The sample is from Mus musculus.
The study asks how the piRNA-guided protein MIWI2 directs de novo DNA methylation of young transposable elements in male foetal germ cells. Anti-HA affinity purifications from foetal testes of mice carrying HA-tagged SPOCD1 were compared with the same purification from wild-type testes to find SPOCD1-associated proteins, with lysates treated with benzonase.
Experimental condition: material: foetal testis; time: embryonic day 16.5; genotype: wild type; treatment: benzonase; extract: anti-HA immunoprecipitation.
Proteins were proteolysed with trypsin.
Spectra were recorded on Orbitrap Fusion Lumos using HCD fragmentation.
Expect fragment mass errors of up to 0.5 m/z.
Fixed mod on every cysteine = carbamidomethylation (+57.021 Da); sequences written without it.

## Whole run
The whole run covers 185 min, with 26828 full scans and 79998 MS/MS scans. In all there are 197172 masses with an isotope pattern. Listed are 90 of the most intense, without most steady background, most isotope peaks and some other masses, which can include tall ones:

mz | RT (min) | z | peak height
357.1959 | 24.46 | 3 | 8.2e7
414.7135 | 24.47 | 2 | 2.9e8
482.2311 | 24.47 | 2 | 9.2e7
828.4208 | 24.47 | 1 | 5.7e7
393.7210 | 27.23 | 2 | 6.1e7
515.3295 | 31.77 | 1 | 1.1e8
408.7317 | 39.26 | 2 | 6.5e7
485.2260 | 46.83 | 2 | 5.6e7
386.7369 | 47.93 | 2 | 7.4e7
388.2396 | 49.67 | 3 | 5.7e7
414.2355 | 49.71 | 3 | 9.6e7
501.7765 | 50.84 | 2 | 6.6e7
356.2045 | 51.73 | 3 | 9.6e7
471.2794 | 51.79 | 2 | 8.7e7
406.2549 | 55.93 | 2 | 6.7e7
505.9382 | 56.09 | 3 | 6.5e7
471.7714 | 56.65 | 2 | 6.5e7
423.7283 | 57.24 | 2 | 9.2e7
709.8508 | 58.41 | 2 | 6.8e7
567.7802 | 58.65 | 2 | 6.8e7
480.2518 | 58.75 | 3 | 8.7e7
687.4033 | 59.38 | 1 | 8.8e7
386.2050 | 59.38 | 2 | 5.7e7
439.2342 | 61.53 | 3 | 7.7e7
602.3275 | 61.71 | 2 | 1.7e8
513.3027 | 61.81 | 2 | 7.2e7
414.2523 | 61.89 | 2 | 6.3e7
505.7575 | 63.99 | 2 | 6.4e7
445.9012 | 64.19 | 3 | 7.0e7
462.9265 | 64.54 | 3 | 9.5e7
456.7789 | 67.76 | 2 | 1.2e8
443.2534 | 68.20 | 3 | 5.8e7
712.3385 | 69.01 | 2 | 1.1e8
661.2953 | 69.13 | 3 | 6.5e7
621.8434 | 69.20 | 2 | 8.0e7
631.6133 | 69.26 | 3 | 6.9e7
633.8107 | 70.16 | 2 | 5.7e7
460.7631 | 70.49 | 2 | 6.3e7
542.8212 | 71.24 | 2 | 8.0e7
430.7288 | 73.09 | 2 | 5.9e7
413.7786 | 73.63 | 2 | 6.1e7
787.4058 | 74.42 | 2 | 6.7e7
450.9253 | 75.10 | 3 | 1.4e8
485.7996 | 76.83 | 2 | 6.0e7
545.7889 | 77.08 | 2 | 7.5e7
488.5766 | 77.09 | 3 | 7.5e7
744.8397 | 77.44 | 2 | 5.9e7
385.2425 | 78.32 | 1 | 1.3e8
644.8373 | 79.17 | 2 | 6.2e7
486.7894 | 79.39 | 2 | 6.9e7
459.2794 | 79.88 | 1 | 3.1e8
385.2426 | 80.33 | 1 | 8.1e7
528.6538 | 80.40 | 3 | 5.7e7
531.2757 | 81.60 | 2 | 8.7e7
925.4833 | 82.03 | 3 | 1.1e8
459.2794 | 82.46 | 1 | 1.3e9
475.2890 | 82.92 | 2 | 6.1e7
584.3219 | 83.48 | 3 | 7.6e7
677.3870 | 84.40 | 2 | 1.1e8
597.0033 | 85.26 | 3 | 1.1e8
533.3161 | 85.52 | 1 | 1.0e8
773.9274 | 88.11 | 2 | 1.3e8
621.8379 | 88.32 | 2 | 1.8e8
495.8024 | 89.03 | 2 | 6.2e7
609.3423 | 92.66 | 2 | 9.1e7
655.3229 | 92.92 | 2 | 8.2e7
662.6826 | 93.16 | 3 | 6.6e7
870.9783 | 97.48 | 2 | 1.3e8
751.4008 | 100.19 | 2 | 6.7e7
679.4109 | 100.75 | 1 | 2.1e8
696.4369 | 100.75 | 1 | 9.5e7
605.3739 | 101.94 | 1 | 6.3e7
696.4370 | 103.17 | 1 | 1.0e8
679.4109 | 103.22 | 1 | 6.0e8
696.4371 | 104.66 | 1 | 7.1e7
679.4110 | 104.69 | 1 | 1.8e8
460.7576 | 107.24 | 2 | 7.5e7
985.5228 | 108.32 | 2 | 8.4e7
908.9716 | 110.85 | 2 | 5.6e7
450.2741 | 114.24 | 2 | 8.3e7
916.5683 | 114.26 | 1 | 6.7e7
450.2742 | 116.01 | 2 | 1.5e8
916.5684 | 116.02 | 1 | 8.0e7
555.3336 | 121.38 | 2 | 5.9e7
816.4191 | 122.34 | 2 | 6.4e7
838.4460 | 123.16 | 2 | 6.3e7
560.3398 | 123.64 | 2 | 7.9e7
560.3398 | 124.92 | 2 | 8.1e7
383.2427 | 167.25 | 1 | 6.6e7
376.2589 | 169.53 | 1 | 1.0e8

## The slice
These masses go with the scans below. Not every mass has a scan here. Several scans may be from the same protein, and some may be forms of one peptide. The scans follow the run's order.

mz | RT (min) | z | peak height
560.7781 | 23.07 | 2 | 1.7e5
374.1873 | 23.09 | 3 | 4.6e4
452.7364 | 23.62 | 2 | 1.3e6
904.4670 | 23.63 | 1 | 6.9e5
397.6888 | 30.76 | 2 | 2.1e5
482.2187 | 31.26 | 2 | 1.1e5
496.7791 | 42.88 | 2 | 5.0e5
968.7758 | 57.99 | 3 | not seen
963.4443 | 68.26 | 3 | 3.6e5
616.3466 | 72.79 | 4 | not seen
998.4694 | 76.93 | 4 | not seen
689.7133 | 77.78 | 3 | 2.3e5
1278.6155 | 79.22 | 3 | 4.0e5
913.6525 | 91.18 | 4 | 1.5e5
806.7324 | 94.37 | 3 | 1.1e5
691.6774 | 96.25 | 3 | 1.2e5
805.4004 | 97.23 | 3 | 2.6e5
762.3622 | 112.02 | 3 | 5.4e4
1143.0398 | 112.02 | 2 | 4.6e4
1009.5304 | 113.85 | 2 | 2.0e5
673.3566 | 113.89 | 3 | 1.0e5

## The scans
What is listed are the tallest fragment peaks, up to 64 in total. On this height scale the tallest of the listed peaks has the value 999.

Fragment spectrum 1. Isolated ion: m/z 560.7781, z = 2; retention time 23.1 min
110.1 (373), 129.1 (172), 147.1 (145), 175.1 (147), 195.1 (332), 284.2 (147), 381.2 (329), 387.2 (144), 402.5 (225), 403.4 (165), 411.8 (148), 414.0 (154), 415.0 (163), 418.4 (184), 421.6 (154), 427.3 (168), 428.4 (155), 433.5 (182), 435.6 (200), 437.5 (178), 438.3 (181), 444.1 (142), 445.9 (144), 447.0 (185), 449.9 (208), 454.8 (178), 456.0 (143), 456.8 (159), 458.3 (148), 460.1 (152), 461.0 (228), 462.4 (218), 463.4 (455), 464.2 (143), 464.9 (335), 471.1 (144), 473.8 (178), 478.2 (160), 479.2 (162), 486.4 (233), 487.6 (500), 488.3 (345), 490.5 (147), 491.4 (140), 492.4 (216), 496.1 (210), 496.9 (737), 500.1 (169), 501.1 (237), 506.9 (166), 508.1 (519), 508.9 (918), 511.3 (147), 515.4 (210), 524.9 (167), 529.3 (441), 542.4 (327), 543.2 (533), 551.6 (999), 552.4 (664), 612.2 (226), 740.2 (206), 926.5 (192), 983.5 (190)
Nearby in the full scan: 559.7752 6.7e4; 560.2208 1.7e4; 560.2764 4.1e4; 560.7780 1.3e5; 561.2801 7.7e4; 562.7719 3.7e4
Proposed peptides: {"HGSSQDKPHK": "99%"}
Ions assigned: 129.1 [y1-H2O+] | 147.1 [y1+] | 195.1 [b2+] | 284.2 [y2+] | 381.2 [y3+] | 479.2 [b5-H2O+] | 492.4 [y9++ or y4-NH3+] | 496.9 [b5+] | 551.6 [p-H2O++] | 612.2 [b6+] | 740.2 [b7+] | 926.5 [y8+] | 983.5 [y9+]

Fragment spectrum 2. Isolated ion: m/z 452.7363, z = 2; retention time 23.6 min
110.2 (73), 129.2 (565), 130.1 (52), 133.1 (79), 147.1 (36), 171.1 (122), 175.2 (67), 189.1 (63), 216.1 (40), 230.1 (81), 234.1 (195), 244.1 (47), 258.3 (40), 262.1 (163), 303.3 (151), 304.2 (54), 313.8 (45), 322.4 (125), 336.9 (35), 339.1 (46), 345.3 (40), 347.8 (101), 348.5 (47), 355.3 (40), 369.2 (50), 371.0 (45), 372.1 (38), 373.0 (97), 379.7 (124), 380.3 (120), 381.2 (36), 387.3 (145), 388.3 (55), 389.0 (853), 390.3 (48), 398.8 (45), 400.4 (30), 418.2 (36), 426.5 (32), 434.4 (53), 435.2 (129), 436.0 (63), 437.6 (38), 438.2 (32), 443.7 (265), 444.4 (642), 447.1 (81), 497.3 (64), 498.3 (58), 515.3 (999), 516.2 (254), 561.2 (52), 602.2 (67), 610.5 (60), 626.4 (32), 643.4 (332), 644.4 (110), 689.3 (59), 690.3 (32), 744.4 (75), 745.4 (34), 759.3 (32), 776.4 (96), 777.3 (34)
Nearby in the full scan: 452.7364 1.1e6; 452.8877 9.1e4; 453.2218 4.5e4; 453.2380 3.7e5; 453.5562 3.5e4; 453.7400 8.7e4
Proposed peptides: {"CTKPDRK": "99%"}
Ions assigned: 129.2 [y1-H2O+] | 133.1 [a1+] | 147.1 [y1+] | 234.1 [a2+] | 262.1 [b2+] | 303.3 [y2+] | 322.4 [y5++] | 379.7 [b6++] | 390.3 [b3+] | 418.2 [y3+] | 443.7 [p-H2O++] | 497.3 [y4-H2O+] | 515.3 [y4+] | 516.2 [y4+ isotope] | 602.2 [b5+] | 626.4 [y5-NH3+] | 643.4 [y5+] | 644.4 [y5+ isotope] | 744.4 [y6+] | 745.4 [y6+ isotope]

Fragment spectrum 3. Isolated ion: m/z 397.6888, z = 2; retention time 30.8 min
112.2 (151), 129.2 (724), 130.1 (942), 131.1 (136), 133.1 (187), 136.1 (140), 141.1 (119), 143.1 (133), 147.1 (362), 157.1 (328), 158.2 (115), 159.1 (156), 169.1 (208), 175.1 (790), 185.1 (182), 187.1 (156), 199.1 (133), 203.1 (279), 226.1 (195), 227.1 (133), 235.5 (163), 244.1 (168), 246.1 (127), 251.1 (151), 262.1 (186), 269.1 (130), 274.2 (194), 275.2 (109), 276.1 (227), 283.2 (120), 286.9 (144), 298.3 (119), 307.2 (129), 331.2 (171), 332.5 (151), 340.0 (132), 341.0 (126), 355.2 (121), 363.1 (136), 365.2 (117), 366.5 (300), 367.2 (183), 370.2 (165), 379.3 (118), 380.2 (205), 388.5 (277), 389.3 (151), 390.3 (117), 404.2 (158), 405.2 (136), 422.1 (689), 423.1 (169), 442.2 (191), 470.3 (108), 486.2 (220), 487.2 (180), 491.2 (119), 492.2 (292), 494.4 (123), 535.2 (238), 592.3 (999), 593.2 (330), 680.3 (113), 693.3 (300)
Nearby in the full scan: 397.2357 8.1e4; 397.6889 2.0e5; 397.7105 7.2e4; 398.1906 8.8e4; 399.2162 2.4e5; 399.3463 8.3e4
Proposed peptides: {"TTGICDK": "99%"}
Ions assigned: 147.1 [y1+] | 175.1 [a2+] | 185.1 [b2-H2O+] | 203.1 [b2+] | 244.1 [y2-H2O+] | 262.1 [y2+] | 355.2 [b4-H2O+] | 422.1 [y3+] | 423.1 [y3+ isotope] | 535.2 [y4+] | 592.3 [y5+] | 593.2 [y5+ isotope] | 693.3 [y6+]

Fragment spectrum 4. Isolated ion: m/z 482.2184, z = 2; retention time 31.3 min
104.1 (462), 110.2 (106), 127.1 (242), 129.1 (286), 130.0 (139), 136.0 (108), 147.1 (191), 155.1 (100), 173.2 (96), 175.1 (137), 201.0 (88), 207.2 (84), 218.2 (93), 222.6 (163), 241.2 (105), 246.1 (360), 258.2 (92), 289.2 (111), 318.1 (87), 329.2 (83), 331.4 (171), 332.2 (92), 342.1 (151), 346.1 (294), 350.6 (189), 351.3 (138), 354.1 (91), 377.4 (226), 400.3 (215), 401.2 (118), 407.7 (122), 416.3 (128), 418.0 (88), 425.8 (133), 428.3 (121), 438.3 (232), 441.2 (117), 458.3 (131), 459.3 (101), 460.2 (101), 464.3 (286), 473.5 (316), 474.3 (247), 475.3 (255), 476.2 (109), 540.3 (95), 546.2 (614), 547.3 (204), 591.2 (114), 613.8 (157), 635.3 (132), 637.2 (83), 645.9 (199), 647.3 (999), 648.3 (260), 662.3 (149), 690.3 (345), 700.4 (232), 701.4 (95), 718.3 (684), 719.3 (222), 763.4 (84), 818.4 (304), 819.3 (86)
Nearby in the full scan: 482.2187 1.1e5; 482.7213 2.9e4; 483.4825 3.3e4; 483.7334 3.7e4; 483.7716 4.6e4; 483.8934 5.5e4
Proposed peptides: {"GGMATAEGNR": "99%"}
Ions assigned: 104.1 [imm M] | 175.1 [y1+] | 218.2 [a3+] | 246.1 [b3+] | 289.2 [y2+ or a4+] | 346.1 [y3+] | 473.5 [p-H2O++] | 475.3 [y4+] | 476.2 [y4+ isotope] | 546.2 [y5+] | 547.3 [y5+ isotope] | 647.3 [y6+] | 648.3 [y6+ isotope] | 700.4 [y7-H2O+] | 701.4 [y7-H2O+ isotope] | 718.3 [y7+] | 719.3 [y7+ isotope]

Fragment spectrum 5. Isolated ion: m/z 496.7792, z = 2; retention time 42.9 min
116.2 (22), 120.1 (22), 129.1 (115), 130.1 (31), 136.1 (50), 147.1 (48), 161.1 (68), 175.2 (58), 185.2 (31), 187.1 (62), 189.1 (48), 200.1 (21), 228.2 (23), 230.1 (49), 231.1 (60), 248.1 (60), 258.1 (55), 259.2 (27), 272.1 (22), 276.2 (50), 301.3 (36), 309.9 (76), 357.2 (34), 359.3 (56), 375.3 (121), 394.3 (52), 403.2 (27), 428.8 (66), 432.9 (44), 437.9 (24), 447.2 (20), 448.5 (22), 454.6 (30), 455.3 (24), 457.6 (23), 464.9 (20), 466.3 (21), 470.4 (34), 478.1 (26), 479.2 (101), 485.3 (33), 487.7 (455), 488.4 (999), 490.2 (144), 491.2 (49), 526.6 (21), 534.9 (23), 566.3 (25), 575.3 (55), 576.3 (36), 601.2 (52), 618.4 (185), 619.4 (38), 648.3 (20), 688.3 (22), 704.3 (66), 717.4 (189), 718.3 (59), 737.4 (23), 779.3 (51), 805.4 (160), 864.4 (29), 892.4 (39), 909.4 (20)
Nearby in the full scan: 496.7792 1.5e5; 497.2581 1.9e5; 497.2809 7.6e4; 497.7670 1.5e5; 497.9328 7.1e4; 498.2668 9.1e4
Proposed peptides: {"QFVKDSIR": "99%"}
Ions assigned: 120.1 [imm F] | 175.2 [y1+] | 248.1 [a2+] | 258.1 [b2-H2O+] | 276.2 [b2+] | 375.3 [b3+ or y3+] | 485.3 [b4-H2O+] | 487.7 [p-H2O++] | 490.2 [y4+] | 491.2 [y4+ isotope] | 618.4 [y5+ or b5+] | 688.3 [b6-NH3+] | 717.4 [y6+] | 718.3 [y6+ isotope] | 864.4 [y7+]

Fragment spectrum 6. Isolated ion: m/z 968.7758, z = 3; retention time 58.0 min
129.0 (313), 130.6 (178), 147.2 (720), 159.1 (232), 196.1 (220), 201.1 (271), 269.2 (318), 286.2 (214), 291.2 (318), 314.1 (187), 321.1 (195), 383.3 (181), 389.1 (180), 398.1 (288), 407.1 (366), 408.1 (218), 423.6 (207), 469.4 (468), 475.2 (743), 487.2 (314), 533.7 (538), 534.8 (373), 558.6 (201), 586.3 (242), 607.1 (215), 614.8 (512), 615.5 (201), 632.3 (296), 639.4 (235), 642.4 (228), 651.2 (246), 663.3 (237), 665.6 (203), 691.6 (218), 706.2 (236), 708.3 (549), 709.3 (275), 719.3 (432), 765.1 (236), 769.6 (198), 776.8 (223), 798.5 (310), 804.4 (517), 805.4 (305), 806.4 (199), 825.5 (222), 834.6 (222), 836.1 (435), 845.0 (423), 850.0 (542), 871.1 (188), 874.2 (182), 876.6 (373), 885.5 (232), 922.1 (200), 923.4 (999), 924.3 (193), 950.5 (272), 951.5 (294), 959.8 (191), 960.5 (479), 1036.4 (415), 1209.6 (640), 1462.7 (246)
Proposed peptides: {"GAASAEPGSSNHNSM(ox)GNLAVLSQGNTSSSR": "90%"}
Ions assigned: 129.0 [b2+] | 269.2 [y5++ or b4-H2O+] | 321.1 [b8++] | 487.2 [b6+] | 533.7 [b12++] | 651.2 [y6+] | 708.3 [y7+] | 709.3 [y7+ isotope] | 850.0 [b18++ or y25+++] | 876.6 [b19-H2O++] | 885.5 [b19++] | 923.4 [y9+] | 924.3 [y9+ isotope] | 1036.4 [y10+] | 1209.6 [y24++]

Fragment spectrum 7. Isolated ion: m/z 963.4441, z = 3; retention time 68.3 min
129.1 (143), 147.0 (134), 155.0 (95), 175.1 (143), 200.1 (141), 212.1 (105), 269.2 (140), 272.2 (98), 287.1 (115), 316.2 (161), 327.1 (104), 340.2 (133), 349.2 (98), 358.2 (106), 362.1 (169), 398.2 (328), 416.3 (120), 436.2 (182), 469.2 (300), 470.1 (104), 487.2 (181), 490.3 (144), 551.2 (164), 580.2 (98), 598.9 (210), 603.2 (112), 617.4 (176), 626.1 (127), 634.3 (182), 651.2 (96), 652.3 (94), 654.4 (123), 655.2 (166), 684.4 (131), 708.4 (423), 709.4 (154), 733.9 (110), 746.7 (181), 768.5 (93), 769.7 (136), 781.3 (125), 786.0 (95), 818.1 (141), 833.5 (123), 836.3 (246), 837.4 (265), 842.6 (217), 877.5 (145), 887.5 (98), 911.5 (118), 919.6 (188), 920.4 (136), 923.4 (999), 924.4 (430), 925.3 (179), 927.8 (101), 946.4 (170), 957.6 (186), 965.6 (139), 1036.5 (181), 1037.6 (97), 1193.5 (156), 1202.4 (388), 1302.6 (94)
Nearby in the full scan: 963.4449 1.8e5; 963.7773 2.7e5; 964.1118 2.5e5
Compared with scan 6, the neutral mass is about 16.00 Da lighter. Shared peaks include that scan's b2+, b6+, y6+, y7+, y9+ and y10+. Moved by the same mass, divided by the ion's charge: scan 6's b19++ to 877.5.
Proposed peptides: {"GAASAEPGSSNHNSMGNLAVLSQGNTSSSR": "99%"}
Ions assigned: 129.1 [b2+] | 175.1 [y1+] | 200.1 [b3+] | 269.2 [y5++ or b4-H2O+] | 287.1 [b4+] | 349.2 [y3+] | 358.2 [b5+] | 436.2 [y4+] | 469.2 [b6-H2O+] | 470.1 [b6-H2O+ isotope] | 487.2 [b6+] | 634.3 [b14++ or y6-NH3+] | 651.2 [y6+] | 708.4 [y7+] | 709.4 [y7+ isotope] | 836.3 [y8+] | 877.5 [b19++] | 923.4 [y9+] | 924.4 [y9+ isotope] | 957.6 [p-H2O+++] | 1036.5 [y10+] | 1302.6 [y13-NH3+]

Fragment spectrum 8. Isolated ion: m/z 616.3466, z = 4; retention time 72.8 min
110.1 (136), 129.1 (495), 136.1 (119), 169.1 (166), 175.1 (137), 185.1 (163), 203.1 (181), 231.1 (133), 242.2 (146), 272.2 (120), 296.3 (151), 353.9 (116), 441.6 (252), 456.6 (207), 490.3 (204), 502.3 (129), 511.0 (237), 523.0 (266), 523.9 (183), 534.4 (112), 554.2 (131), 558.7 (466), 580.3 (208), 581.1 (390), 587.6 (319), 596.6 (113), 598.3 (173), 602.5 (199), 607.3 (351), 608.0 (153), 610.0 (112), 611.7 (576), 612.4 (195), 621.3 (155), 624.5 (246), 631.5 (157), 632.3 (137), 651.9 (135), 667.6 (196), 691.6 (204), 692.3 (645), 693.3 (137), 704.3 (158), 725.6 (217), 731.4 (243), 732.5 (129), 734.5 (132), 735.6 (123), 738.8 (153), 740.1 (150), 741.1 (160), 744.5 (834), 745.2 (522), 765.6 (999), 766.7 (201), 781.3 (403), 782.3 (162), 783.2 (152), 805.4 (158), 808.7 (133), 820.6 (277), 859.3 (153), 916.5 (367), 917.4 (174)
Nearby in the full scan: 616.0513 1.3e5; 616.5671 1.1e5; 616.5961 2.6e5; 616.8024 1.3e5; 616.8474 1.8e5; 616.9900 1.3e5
Proposed peptides: {"LKPPANIAQPVATAATDVSN(deam)GAVKK": "75%"}
Ions assigned: 129.1 [y1-H2O+] | 242.2 [b2+] | 490.3 [b5-NH3+] | 502.3 [y5+] | 581.1 [y12++] | 621.3 [b6+] | 667.6 [y14++] | 704.3 [y7+] | 734.5 [b7+] | 765.6 [y16++] | 805.4 [b8+] | 916.5 [b9-NH3+] | 917.4 [b9-NH3+ isotope]

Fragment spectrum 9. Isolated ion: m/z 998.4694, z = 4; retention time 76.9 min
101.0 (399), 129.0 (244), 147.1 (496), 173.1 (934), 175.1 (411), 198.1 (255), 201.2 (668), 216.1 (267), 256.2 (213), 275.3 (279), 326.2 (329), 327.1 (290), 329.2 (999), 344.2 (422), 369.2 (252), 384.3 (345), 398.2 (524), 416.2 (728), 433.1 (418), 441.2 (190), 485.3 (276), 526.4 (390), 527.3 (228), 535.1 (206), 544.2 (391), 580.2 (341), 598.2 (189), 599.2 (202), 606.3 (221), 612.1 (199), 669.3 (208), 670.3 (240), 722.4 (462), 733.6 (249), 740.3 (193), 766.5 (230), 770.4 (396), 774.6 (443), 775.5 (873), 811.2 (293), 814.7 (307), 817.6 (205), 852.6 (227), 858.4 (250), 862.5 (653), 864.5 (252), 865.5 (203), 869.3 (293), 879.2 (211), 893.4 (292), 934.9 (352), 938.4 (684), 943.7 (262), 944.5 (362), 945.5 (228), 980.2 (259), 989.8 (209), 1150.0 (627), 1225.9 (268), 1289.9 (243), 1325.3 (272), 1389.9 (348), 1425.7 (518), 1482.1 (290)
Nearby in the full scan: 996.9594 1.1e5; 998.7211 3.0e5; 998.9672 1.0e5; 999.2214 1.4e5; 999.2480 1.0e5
Proposed peptides: {"SLQSQPGTQTLAEAEDGPPTKQVCEDSLETEKMEQK at M+1": "80%", "SLQSQPGTQTLAEAEDGPPTKQ(deam)VCEDSLETEKMEQK": "5%"}
A deamidated peptide is hard to tell from a heavier isotope of the unmodified one.
Ions assigned, assuming the first: 129.0 [y1-H2O+ or y2-H2O++] | 147.1 [y1+] | 173.1 [a2+] | 201.2 [b2+] | 275.3 [y2+] | 329.2 [b3+] | 398.2 [b4-H2O+] | 416.2 [b4+] | 544.2 [b5+] | 612.1 [y10++] | 669.3 [y11++] | 893.4 [y7+] | 1289.9 [y22++] | 1325.3 [y23++] | 1389.9 [y24++] | 1482.1 [y26++]

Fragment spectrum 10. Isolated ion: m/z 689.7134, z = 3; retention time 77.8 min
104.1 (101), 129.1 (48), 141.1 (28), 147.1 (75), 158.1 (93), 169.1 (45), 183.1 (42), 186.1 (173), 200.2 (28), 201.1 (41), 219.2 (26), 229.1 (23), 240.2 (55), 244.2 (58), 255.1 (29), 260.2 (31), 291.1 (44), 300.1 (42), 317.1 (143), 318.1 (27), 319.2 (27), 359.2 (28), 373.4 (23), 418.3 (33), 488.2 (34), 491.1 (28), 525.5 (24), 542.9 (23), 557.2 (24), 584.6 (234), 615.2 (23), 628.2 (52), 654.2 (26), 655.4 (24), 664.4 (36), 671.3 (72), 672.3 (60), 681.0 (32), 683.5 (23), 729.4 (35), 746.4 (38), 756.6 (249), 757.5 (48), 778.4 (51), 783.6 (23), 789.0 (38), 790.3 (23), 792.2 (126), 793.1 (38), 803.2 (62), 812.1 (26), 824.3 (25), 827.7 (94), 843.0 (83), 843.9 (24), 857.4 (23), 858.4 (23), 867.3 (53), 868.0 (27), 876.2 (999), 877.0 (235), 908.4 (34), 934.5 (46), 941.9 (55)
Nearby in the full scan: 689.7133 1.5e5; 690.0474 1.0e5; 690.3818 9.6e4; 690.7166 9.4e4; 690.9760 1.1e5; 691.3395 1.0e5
Proposed peptides: {"NAMPAAPSKDQVQLKDLLK": "99%"}
Ions assigned: 104.1 [imm M] | 147.1 [y1+] | 158.1 [a2+] | 169.1 [b2-NH3+] | 186.1 [b2+] | 260.2 [y2+] | 317.1 [b3+] | 373.4 [y3+] | 488.2 [y4+] | 542.9 [y9++] | 584.6 [y16+++] | 664.4 [y11++] | 729.4 [y6+] | 756.6 [y13++] | 792.2 [y14++] | 827.7 [y15++] | 876.2 [y16++]

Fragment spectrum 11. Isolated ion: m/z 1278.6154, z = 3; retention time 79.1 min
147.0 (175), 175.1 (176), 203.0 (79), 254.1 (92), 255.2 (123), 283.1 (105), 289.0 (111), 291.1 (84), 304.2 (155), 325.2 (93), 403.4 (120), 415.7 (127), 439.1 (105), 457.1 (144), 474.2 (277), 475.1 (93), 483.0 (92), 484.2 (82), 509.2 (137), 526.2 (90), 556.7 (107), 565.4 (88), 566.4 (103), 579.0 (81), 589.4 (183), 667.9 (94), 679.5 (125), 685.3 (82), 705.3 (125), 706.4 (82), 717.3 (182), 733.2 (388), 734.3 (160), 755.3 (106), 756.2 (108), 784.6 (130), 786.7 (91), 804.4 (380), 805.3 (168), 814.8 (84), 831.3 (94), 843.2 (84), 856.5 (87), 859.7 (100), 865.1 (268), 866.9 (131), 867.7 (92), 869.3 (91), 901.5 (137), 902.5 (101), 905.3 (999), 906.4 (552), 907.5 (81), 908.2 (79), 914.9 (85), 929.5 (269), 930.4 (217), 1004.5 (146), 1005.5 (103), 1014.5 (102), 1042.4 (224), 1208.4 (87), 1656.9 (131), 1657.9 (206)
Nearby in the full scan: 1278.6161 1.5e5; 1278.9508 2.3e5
Proposed peptides: {"RPSFSSAPVISPASNSAPANSNSNSNSSLVTSQDAVER at M+1": "80%"}
Ions assigned: 175.1 [y1+] | 254.1 [b2+] | 304.2 [y2+] | 403.4 [y3+] | 415.7 [b8++] | 457.1 [y4-NH3+] | 474.2 [y4+] | 475.1 [y4+ isotope] | 565.4 [b11++] | 589.4 [y5+] | 705.3 [a7+] | 717.3 [y6+] | 733.2 [b7+] | 734.3 [b7+ isotope] | 804.4 [y7+] | 805.3 [y7+ isotope] | 901.5 [a9+] | 905.3 [y8+] | 906.4 [y8+ isotope] | 929.5 [b9+] | 1004.5 [y9+] | 1005.5 [y9+ isotope] | 1042.4 [b10+] | 1656.9 [b17+]

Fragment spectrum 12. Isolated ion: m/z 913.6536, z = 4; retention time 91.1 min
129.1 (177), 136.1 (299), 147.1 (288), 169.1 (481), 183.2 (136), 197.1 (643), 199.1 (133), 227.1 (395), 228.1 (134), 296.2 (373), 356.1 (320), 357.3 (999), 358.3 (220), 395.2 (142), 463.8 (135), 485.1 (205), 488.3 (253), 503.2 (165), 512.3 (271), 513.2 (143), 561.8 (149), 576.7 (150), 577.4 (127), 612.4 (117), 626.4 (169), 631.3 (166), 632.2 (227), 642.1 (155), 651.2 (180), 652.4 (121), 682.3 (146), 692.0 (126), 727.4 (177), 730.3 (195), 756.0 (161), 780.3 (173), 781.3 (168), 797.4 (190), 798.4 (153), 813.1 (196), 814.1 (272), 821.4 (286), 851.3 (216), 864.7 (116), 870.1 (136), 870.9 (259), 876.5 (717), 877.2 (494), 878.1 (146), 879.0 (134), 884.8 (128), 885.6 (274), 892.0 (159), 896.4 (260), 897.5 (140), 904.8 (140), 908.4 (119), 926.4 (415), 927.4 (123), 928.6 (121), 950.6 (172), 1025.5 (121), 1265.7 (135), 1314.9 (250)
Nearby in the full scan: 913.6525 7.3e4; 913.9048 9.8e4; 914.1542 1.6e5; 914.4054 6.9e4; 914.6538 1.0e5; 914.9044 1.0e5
Proposed peptides: {"VPVVKEEDEPEEEDEEEMGHAETYAEYMPIK": "99%"}
Ions assigned: 129.1 [y1-H2O+] | 136.1 [imm Y] | 147.1 [y1+] | 169.1 [a2+] | 197.1 [b2+] | 296.2 [b3+] | 357.3 [y3+] | 358.3 [y3+ isotope] | 395.2 [b4+] | 488.3 [y4+] | 561.8 [b10++] | 626.4 [b11++] | 651.2 [y5+] | 780.3 [y6+] | 813.1 [b14++] | 851.3 [y7+] | 876.5 [y22+++ or y15-H2O++] | 885.6 [y15++] | 896.4 [b8+] | 897.5 [b8+ isotope] | 1025.5 [b9+] | 1265.7 [y21++]

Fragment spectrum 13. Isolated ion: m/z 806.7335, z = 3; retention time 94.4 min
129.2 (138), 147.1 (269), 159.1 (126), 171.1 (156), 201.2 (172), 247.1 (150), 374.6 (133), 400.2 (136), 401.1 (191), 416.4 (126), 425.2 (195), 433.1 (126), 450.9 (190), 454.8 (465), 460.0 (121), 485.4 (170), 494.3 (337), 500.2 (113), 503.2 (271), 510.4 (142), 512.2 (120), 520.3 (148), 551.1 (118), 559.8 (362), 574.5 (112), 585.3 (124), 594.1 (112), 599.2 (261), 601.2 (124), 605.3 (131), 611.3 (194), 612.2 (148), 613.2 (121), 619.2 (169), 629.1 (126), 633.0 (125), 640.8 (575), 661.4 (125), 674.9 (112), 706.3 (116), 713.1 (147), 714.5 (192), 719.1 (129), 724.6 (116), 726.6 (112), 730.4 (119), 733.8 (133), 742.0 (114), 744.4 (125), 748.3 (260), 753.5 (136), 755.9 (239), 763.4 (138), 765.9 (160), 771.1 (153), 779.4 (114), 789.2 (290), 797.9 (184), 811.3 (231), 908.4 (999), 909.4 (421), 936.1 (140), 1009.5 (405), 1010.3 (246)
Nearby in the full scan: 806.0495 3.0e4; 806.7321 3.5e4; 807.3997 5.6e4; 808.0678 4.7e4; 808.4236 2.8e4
Proposed peptides: {"HPDAVVETSSLSSVTPPDVW(kyn)YK": "85%"}
Ions assigned: 147.1 [y1+] | 374.6 [b7++] | 425.2 [b8++] | 454.8 [y7++] | 500.2 [y3+] | 512.2 [b10++] | 559.8 [b11-H2O++] | 599.2 [y4+] | 619.2 [b6+] | 742.0 [y13++] | 748.3 [b7+] | 755.9 [b15++] | 811.3 [y6+] | 908.4 [y7+] | 909.4 [y7+ isotope] | 1009.5 [y8+] | 1010.3 [y8+ isotope]

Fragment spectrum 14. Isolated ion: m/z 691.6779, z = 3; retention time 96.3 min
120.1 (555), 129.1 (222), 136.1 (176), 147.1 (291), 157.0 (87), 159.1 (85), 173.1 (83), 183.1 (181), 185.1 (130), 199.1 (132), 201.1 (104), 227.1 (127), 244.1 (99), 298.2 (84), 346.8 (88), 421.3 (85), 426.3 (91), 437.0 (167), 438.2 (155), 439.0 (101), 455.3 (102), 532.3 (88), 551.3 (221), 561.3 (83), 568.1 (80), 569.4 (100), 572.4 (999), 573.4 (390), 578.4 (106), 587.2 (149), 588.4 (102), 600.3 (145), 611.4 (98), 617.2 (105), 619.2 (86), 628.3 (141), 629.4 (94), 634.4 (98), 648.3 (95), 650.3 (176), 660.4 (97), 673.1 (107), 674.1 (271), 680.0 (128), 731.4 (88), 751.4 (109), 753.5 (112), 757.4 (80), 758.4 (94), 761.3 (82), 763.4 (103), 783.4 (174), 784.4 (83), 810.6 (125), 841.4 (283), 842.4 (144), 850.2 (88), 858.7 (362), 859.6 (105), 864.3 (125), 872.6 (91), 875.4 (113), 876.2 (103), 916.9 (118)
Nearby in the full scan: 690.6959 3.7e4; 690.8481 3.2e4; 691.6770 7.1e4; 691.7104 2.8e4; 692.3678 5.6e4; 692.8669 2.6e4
Proposed peptides: {"(pyro)-QVFPLFHHQDPGDPGTGIK": "99%"}
Ions assigned: 120.1 [imm F] | 129.1 [y1-H2O+] | 147.1 [y1+] | 183.1 [a2+] | 421.3 [y9++] | 455.3 [b4+] | 572.4 [y6+] | 573.4 [y6+ isotope] | 611.4 [y12++] | 680.0 [y13++] | 751.4 [b13++] | 753.5 [y14++] | 841.4 [y9+] | 842.4 [y9+ isotope] | 858.7 [y16++]

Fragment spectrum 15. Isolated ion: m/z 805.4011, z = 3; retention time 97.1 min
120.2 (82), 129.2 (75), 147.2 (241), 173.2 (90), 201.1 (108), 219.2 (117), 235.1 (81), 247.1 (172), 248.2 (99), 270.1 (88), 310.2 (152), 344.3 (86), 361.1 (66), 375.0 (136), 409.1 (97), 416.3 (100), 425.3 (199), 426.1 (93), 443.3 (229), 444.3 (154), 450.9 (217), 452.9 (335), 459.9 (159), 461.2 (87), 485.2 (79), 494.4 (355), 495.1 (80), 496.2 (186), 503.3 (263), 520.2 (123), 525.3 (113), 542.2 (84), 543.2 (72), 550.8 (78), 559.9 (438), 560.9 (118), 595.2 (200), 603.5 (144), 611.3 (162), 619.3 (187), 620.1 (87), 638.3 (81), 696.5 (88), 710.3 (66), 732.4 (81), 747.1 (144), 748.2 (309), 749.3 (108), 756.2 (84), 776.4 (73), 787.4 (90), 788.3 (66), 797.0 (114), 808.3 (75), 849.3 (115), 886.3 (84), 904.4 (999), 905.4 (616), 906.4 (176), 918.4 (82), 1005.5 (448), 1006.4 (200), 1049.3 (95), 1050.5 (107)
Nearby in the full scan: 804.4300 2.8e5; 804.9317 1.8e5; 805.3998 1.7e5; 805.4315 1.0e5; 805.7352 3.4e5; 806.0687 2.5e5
Relative to scan 13, the neutral mass is about 4.00 Da lighter. Recurring here: scan 13's b6+, b7+, b8++, b15++ and y1+. Moved by the same mass, divided by the ion's charge: that scan's y3+ to 496.2, y4+ to 595.2, y7+ to 904.4, y7++ to 452.9, y8+ to 1005.5.
Proposed peptides: {"HPDAVVETSSLSSVTPPDVWYK": "99%"}
Ions assigned: 129.2 [y1-H2O+] | 147.2 [y1+] | 235.1 [b2+] | 310.2 [y2+ or b6++] | 425.3 [b8++] | 452.9 [y7++] | 496.2 [y3+] | 503.3 [y8++ or b10-H2O++] | 520.2 [b5+] | 559.9 [b11-H2O++] | 595.2 [y4+] | 619.3 [b6+] | 620.1 [b6+ isotope] | 696.5 [y12++ or b14-H2O++] | 710.3 [y5+] | 748.2 [b7+] | 749.3 [b7+ isotope] | 756.2 [b15++] | 849.3 [b8+] | 886.3 [y7-H2O+] | 904.4 [y7+] | 905.4 [y7+ isotope] | 918.4 [b9-H2O+] | 1005.5 [y8+] | 1006.4 [y8+ isotope]

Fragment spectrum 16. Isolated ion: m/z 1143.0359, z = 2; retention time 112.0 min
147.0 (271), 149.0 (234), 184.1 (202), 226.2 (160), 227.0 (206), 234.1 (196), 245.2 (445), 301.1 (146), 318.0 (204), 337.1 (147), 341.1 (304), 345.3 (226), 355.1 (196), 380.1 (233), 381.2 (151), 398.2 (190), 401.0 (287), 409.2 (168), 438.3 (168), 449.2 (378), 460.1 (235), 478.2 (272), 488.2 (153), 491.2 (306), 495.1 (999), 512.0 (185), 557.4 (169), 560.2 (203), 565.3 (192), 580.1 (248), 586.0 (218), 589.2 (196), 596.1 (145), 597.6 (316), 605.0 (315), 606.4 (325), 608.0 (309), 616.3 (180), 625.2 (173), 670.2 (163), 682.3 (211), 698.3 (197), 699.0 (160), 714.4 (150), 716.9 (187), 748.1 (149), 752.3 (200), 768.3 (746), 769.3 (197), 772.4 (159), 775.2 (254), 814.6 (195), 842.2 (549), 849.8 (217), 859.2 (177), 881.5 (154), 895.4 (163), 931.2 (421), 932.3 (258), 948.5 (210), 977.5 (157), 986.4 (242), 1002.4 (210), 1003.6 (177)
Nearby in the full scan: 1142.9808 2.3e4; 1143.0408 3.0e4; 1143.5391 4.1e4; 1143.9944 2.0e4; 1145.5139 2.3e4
Proposed peptides: {"AEPGPQDFSLLQAYYNQESK": "99%"}
Ions assigned: 147.0 [y1+] | 234.1 [y2+] | 337.1 [b4-H2O+] | 355.1 [b4+] | 491.2 [y4+] | 580.1 [b6+] | 605.0 [y5+] | 768.3 [y6+] | 769.3 [y6+ isotope] | 842.2 [b8+] | 931.2 [y7+] | 932.3 [y7+ isotope] | 1002.4 [y8+]

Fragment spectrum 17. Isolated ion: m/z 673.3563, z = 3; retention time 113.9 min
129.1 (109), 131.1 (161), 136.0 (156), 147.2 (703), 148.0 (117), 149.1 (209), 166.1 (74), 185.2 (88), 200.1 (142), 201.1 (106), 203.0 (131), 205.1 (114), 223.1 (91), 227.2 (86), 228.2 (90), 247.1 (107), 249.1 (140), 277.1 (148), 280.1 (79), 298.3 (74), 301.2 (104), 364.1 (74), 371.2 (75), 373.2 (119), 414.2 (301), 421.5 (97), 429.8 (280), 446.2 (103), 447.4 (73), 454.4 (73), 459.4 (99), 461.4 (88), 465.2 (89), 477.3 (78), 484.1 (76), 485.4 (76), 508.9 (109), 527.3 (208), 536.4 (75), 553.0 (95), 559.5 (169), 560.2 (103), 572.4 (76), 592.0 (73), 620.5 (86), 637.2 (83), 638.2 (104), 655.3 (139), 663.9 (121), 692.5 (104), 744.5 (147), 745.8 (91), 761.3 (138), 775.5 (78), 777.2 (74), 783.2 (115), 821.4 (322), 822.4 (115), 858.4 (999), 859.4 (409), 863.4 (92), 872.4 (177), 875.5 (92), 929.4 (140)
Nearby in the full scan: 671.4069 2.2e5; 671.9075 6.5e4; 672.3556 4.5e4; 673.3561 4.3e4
Proposed peptides: {"LYSLLGIDLTAPSNNSSPR": "99%"}
Ions assigned: 136.0 [imm Y] | 249.1 [a2+] | 277.1 [b2+] | 364.1 [b3+] | 429.8 [y8++] | 446.2 [y4+] | 465.2 [y9++] | 477.3 [b4+] | 536.4 [b10-H2O++] | 560.2 [y5+] | 663.9 [b13-H2O++] | 761.3 [y7+] | 821.4 [b16-H2O++] | 858.4 [y8+] | 859.4 [y8+ isotope] | 875.5 [b8+] | 929.4 [y9+]

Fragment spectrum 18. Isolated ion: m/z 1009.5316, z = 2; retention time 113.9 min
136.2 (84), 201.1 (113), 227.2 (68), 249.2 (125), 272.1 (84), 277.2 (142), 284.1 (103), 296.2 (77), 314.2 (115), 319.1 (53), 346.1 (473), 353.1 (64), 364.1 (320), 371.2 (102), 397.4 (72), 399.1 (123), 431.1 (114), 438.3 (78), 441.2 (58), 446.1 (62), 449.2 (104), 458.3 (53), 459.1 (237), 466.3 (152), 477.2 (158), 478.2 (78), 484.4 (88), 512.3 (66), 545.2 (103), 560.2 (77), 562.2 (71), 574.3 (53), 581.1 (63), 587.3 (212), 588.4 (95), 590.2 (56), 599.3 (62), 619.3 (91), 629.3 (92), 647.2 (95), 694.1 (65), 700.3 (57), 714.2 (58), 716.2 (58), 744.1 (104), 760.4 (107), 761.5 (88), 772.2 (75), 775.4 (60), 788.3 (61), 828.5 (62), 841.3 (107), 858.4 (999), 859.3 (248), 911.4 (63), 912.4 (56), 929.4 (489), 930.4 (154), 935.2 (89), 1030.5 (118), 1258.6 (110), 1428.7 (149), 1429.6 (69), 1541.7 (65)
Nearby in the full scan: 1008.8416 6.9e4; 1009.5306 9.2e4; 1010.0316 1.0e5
Same neutral mass as scan 17, in a different charge state and at about the same time. Recurring here: that scan's b2+, b3+, b4+, y4+, y5+, y8+ and y9+.
Proposed peptides: {"LYSLLGIDLTAPSNNSSPR": "99%"}
Ions assigned: 136.2 [imm Y] | 249.2 [a2+] | 272.1 [y2+] | 277.2 [b2+] | 346.1 [b3-H2O+] | 364.1 [b3+] | 446.1 [y4+] | 449.2 [a4+] | 459.1 [b4-H2O+] | 477.2 [b4+] | 560.2 [y5+] | 562.2 [a5+] | 590.2 [b5+] | 619.3 [a6+] | 629.3 [b6-H2O+] | 647.2 [b6+] | 760.4 [b7+] | 841.3 [y8-NH3+] | 858.4 [y8+] | 859.3 [y8+ isotope] | 911.4 [y9-H2O+] | 929.4 [y9+] | 930.4 [y9+ isotope] | 1030.5 [y10+] | 1258.6 [y12+] | 1428.7 [y14+] | 1429.6 [y14+ isotope] | 1541.7 [y15+]

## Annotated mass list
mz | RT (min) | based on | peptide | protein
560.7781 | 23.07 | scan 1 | HGSSQDKPHK | Gtf3c1
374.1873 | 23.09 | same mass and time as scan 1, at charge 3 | HGSSQDKPHK | Gtf3c1
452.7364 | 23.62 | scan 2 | CTKPDRK | Sec61g
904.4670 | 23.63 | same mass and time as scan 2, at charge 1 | CTKPDRK | Sec61g
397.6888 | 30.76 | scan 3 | TTGICDK | Toe1
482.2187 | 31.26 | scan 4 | GGMATAEGNR | Smg8
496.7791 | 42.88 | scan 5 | QFVKDSIR | Sec61g
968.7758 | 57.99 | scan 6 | GAASAEPGSSNHNSM(ox)GNLAVLSQGNTSSSR | Znf281
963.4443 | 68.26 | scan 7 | GAASAEPGSSNHNSMGNLAVLSQGNTSSSR | Znf281
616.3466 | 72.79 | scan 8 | LKPPANIAQPVATAATDVSN(deam)GAVKK (uncertain) | Sbno1, if the peptide is right
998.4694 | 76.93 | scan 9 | SLQSQPGTQTLAEAEDGPPTKQVCEDSLETEKMEQK at M+1 (uncertain) | Toe1
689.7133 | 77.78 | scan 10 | NAMPAAPSKDQVQLKDLLK | Sbno1
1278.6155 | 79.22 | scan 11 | RPSFSSAPVISPASNSAPANSNSNSNSSLVTSQDAVER at M+1 (uncertain) | Sbno1, if the peptide is right
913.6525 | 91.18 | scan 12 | VPVVKEEDEPEEEDEEEMGHAETYAEYMPIK | Sbno1
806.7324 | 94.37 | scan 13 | HPDAVVETSSLSSVTPPDVW(kyn)YK | Sbno1
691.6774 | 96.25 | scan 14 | (pyro)-QVFPLFHHQDPGDPGTGIK | Smg8
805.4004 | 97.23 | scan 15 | HPDAVVETSSLSSVTPPDVWYK | Sbno1
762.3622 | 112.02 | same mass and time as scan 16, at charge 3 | AEPGPQDFSLLQAYYNQESK | Smg8
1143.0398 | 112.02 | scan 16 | AEPGPQDFSLLQAYYNQESK | Smg8
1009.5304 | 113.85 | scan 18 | LYSLLGIDLTAPSNNSSPR | Sbno1
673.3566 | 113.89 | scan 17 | LYSLLGIDLTAPSNNSSPR | Sbno1

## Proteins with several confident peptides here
- Scans 2 and 5: 2 peptides of Protein transport protein Sec61 subunit gamma (Sec61g, P60060). These scans cover residues 13-20 and 25-31 of its 68 residues.
- Scans 3 and 9: 2 peptides of Target of EGR1 protein 1 (Toe1, Q9D2E2). These scans cover residues 297-303 and 349-384 of its 511 residues.
- Scans 4, 14 and 16: 3 peptides of Nonsense-mediated mRNA decay factor SMG8 (Smg8, Q8VE18). These scans cover residues 75-93 and 118-147 of its 991 residues.
- Scans 10, 12, 13, 15, 17 and 18: 4 peptides of Protein strawberry notch homolog 1 (Sbno1, Q689Z5). These scans cover residues 139-157, 217-247, 254-275 and 675-693 of its 1390 residues. Scans 8 and 11 may belong here too.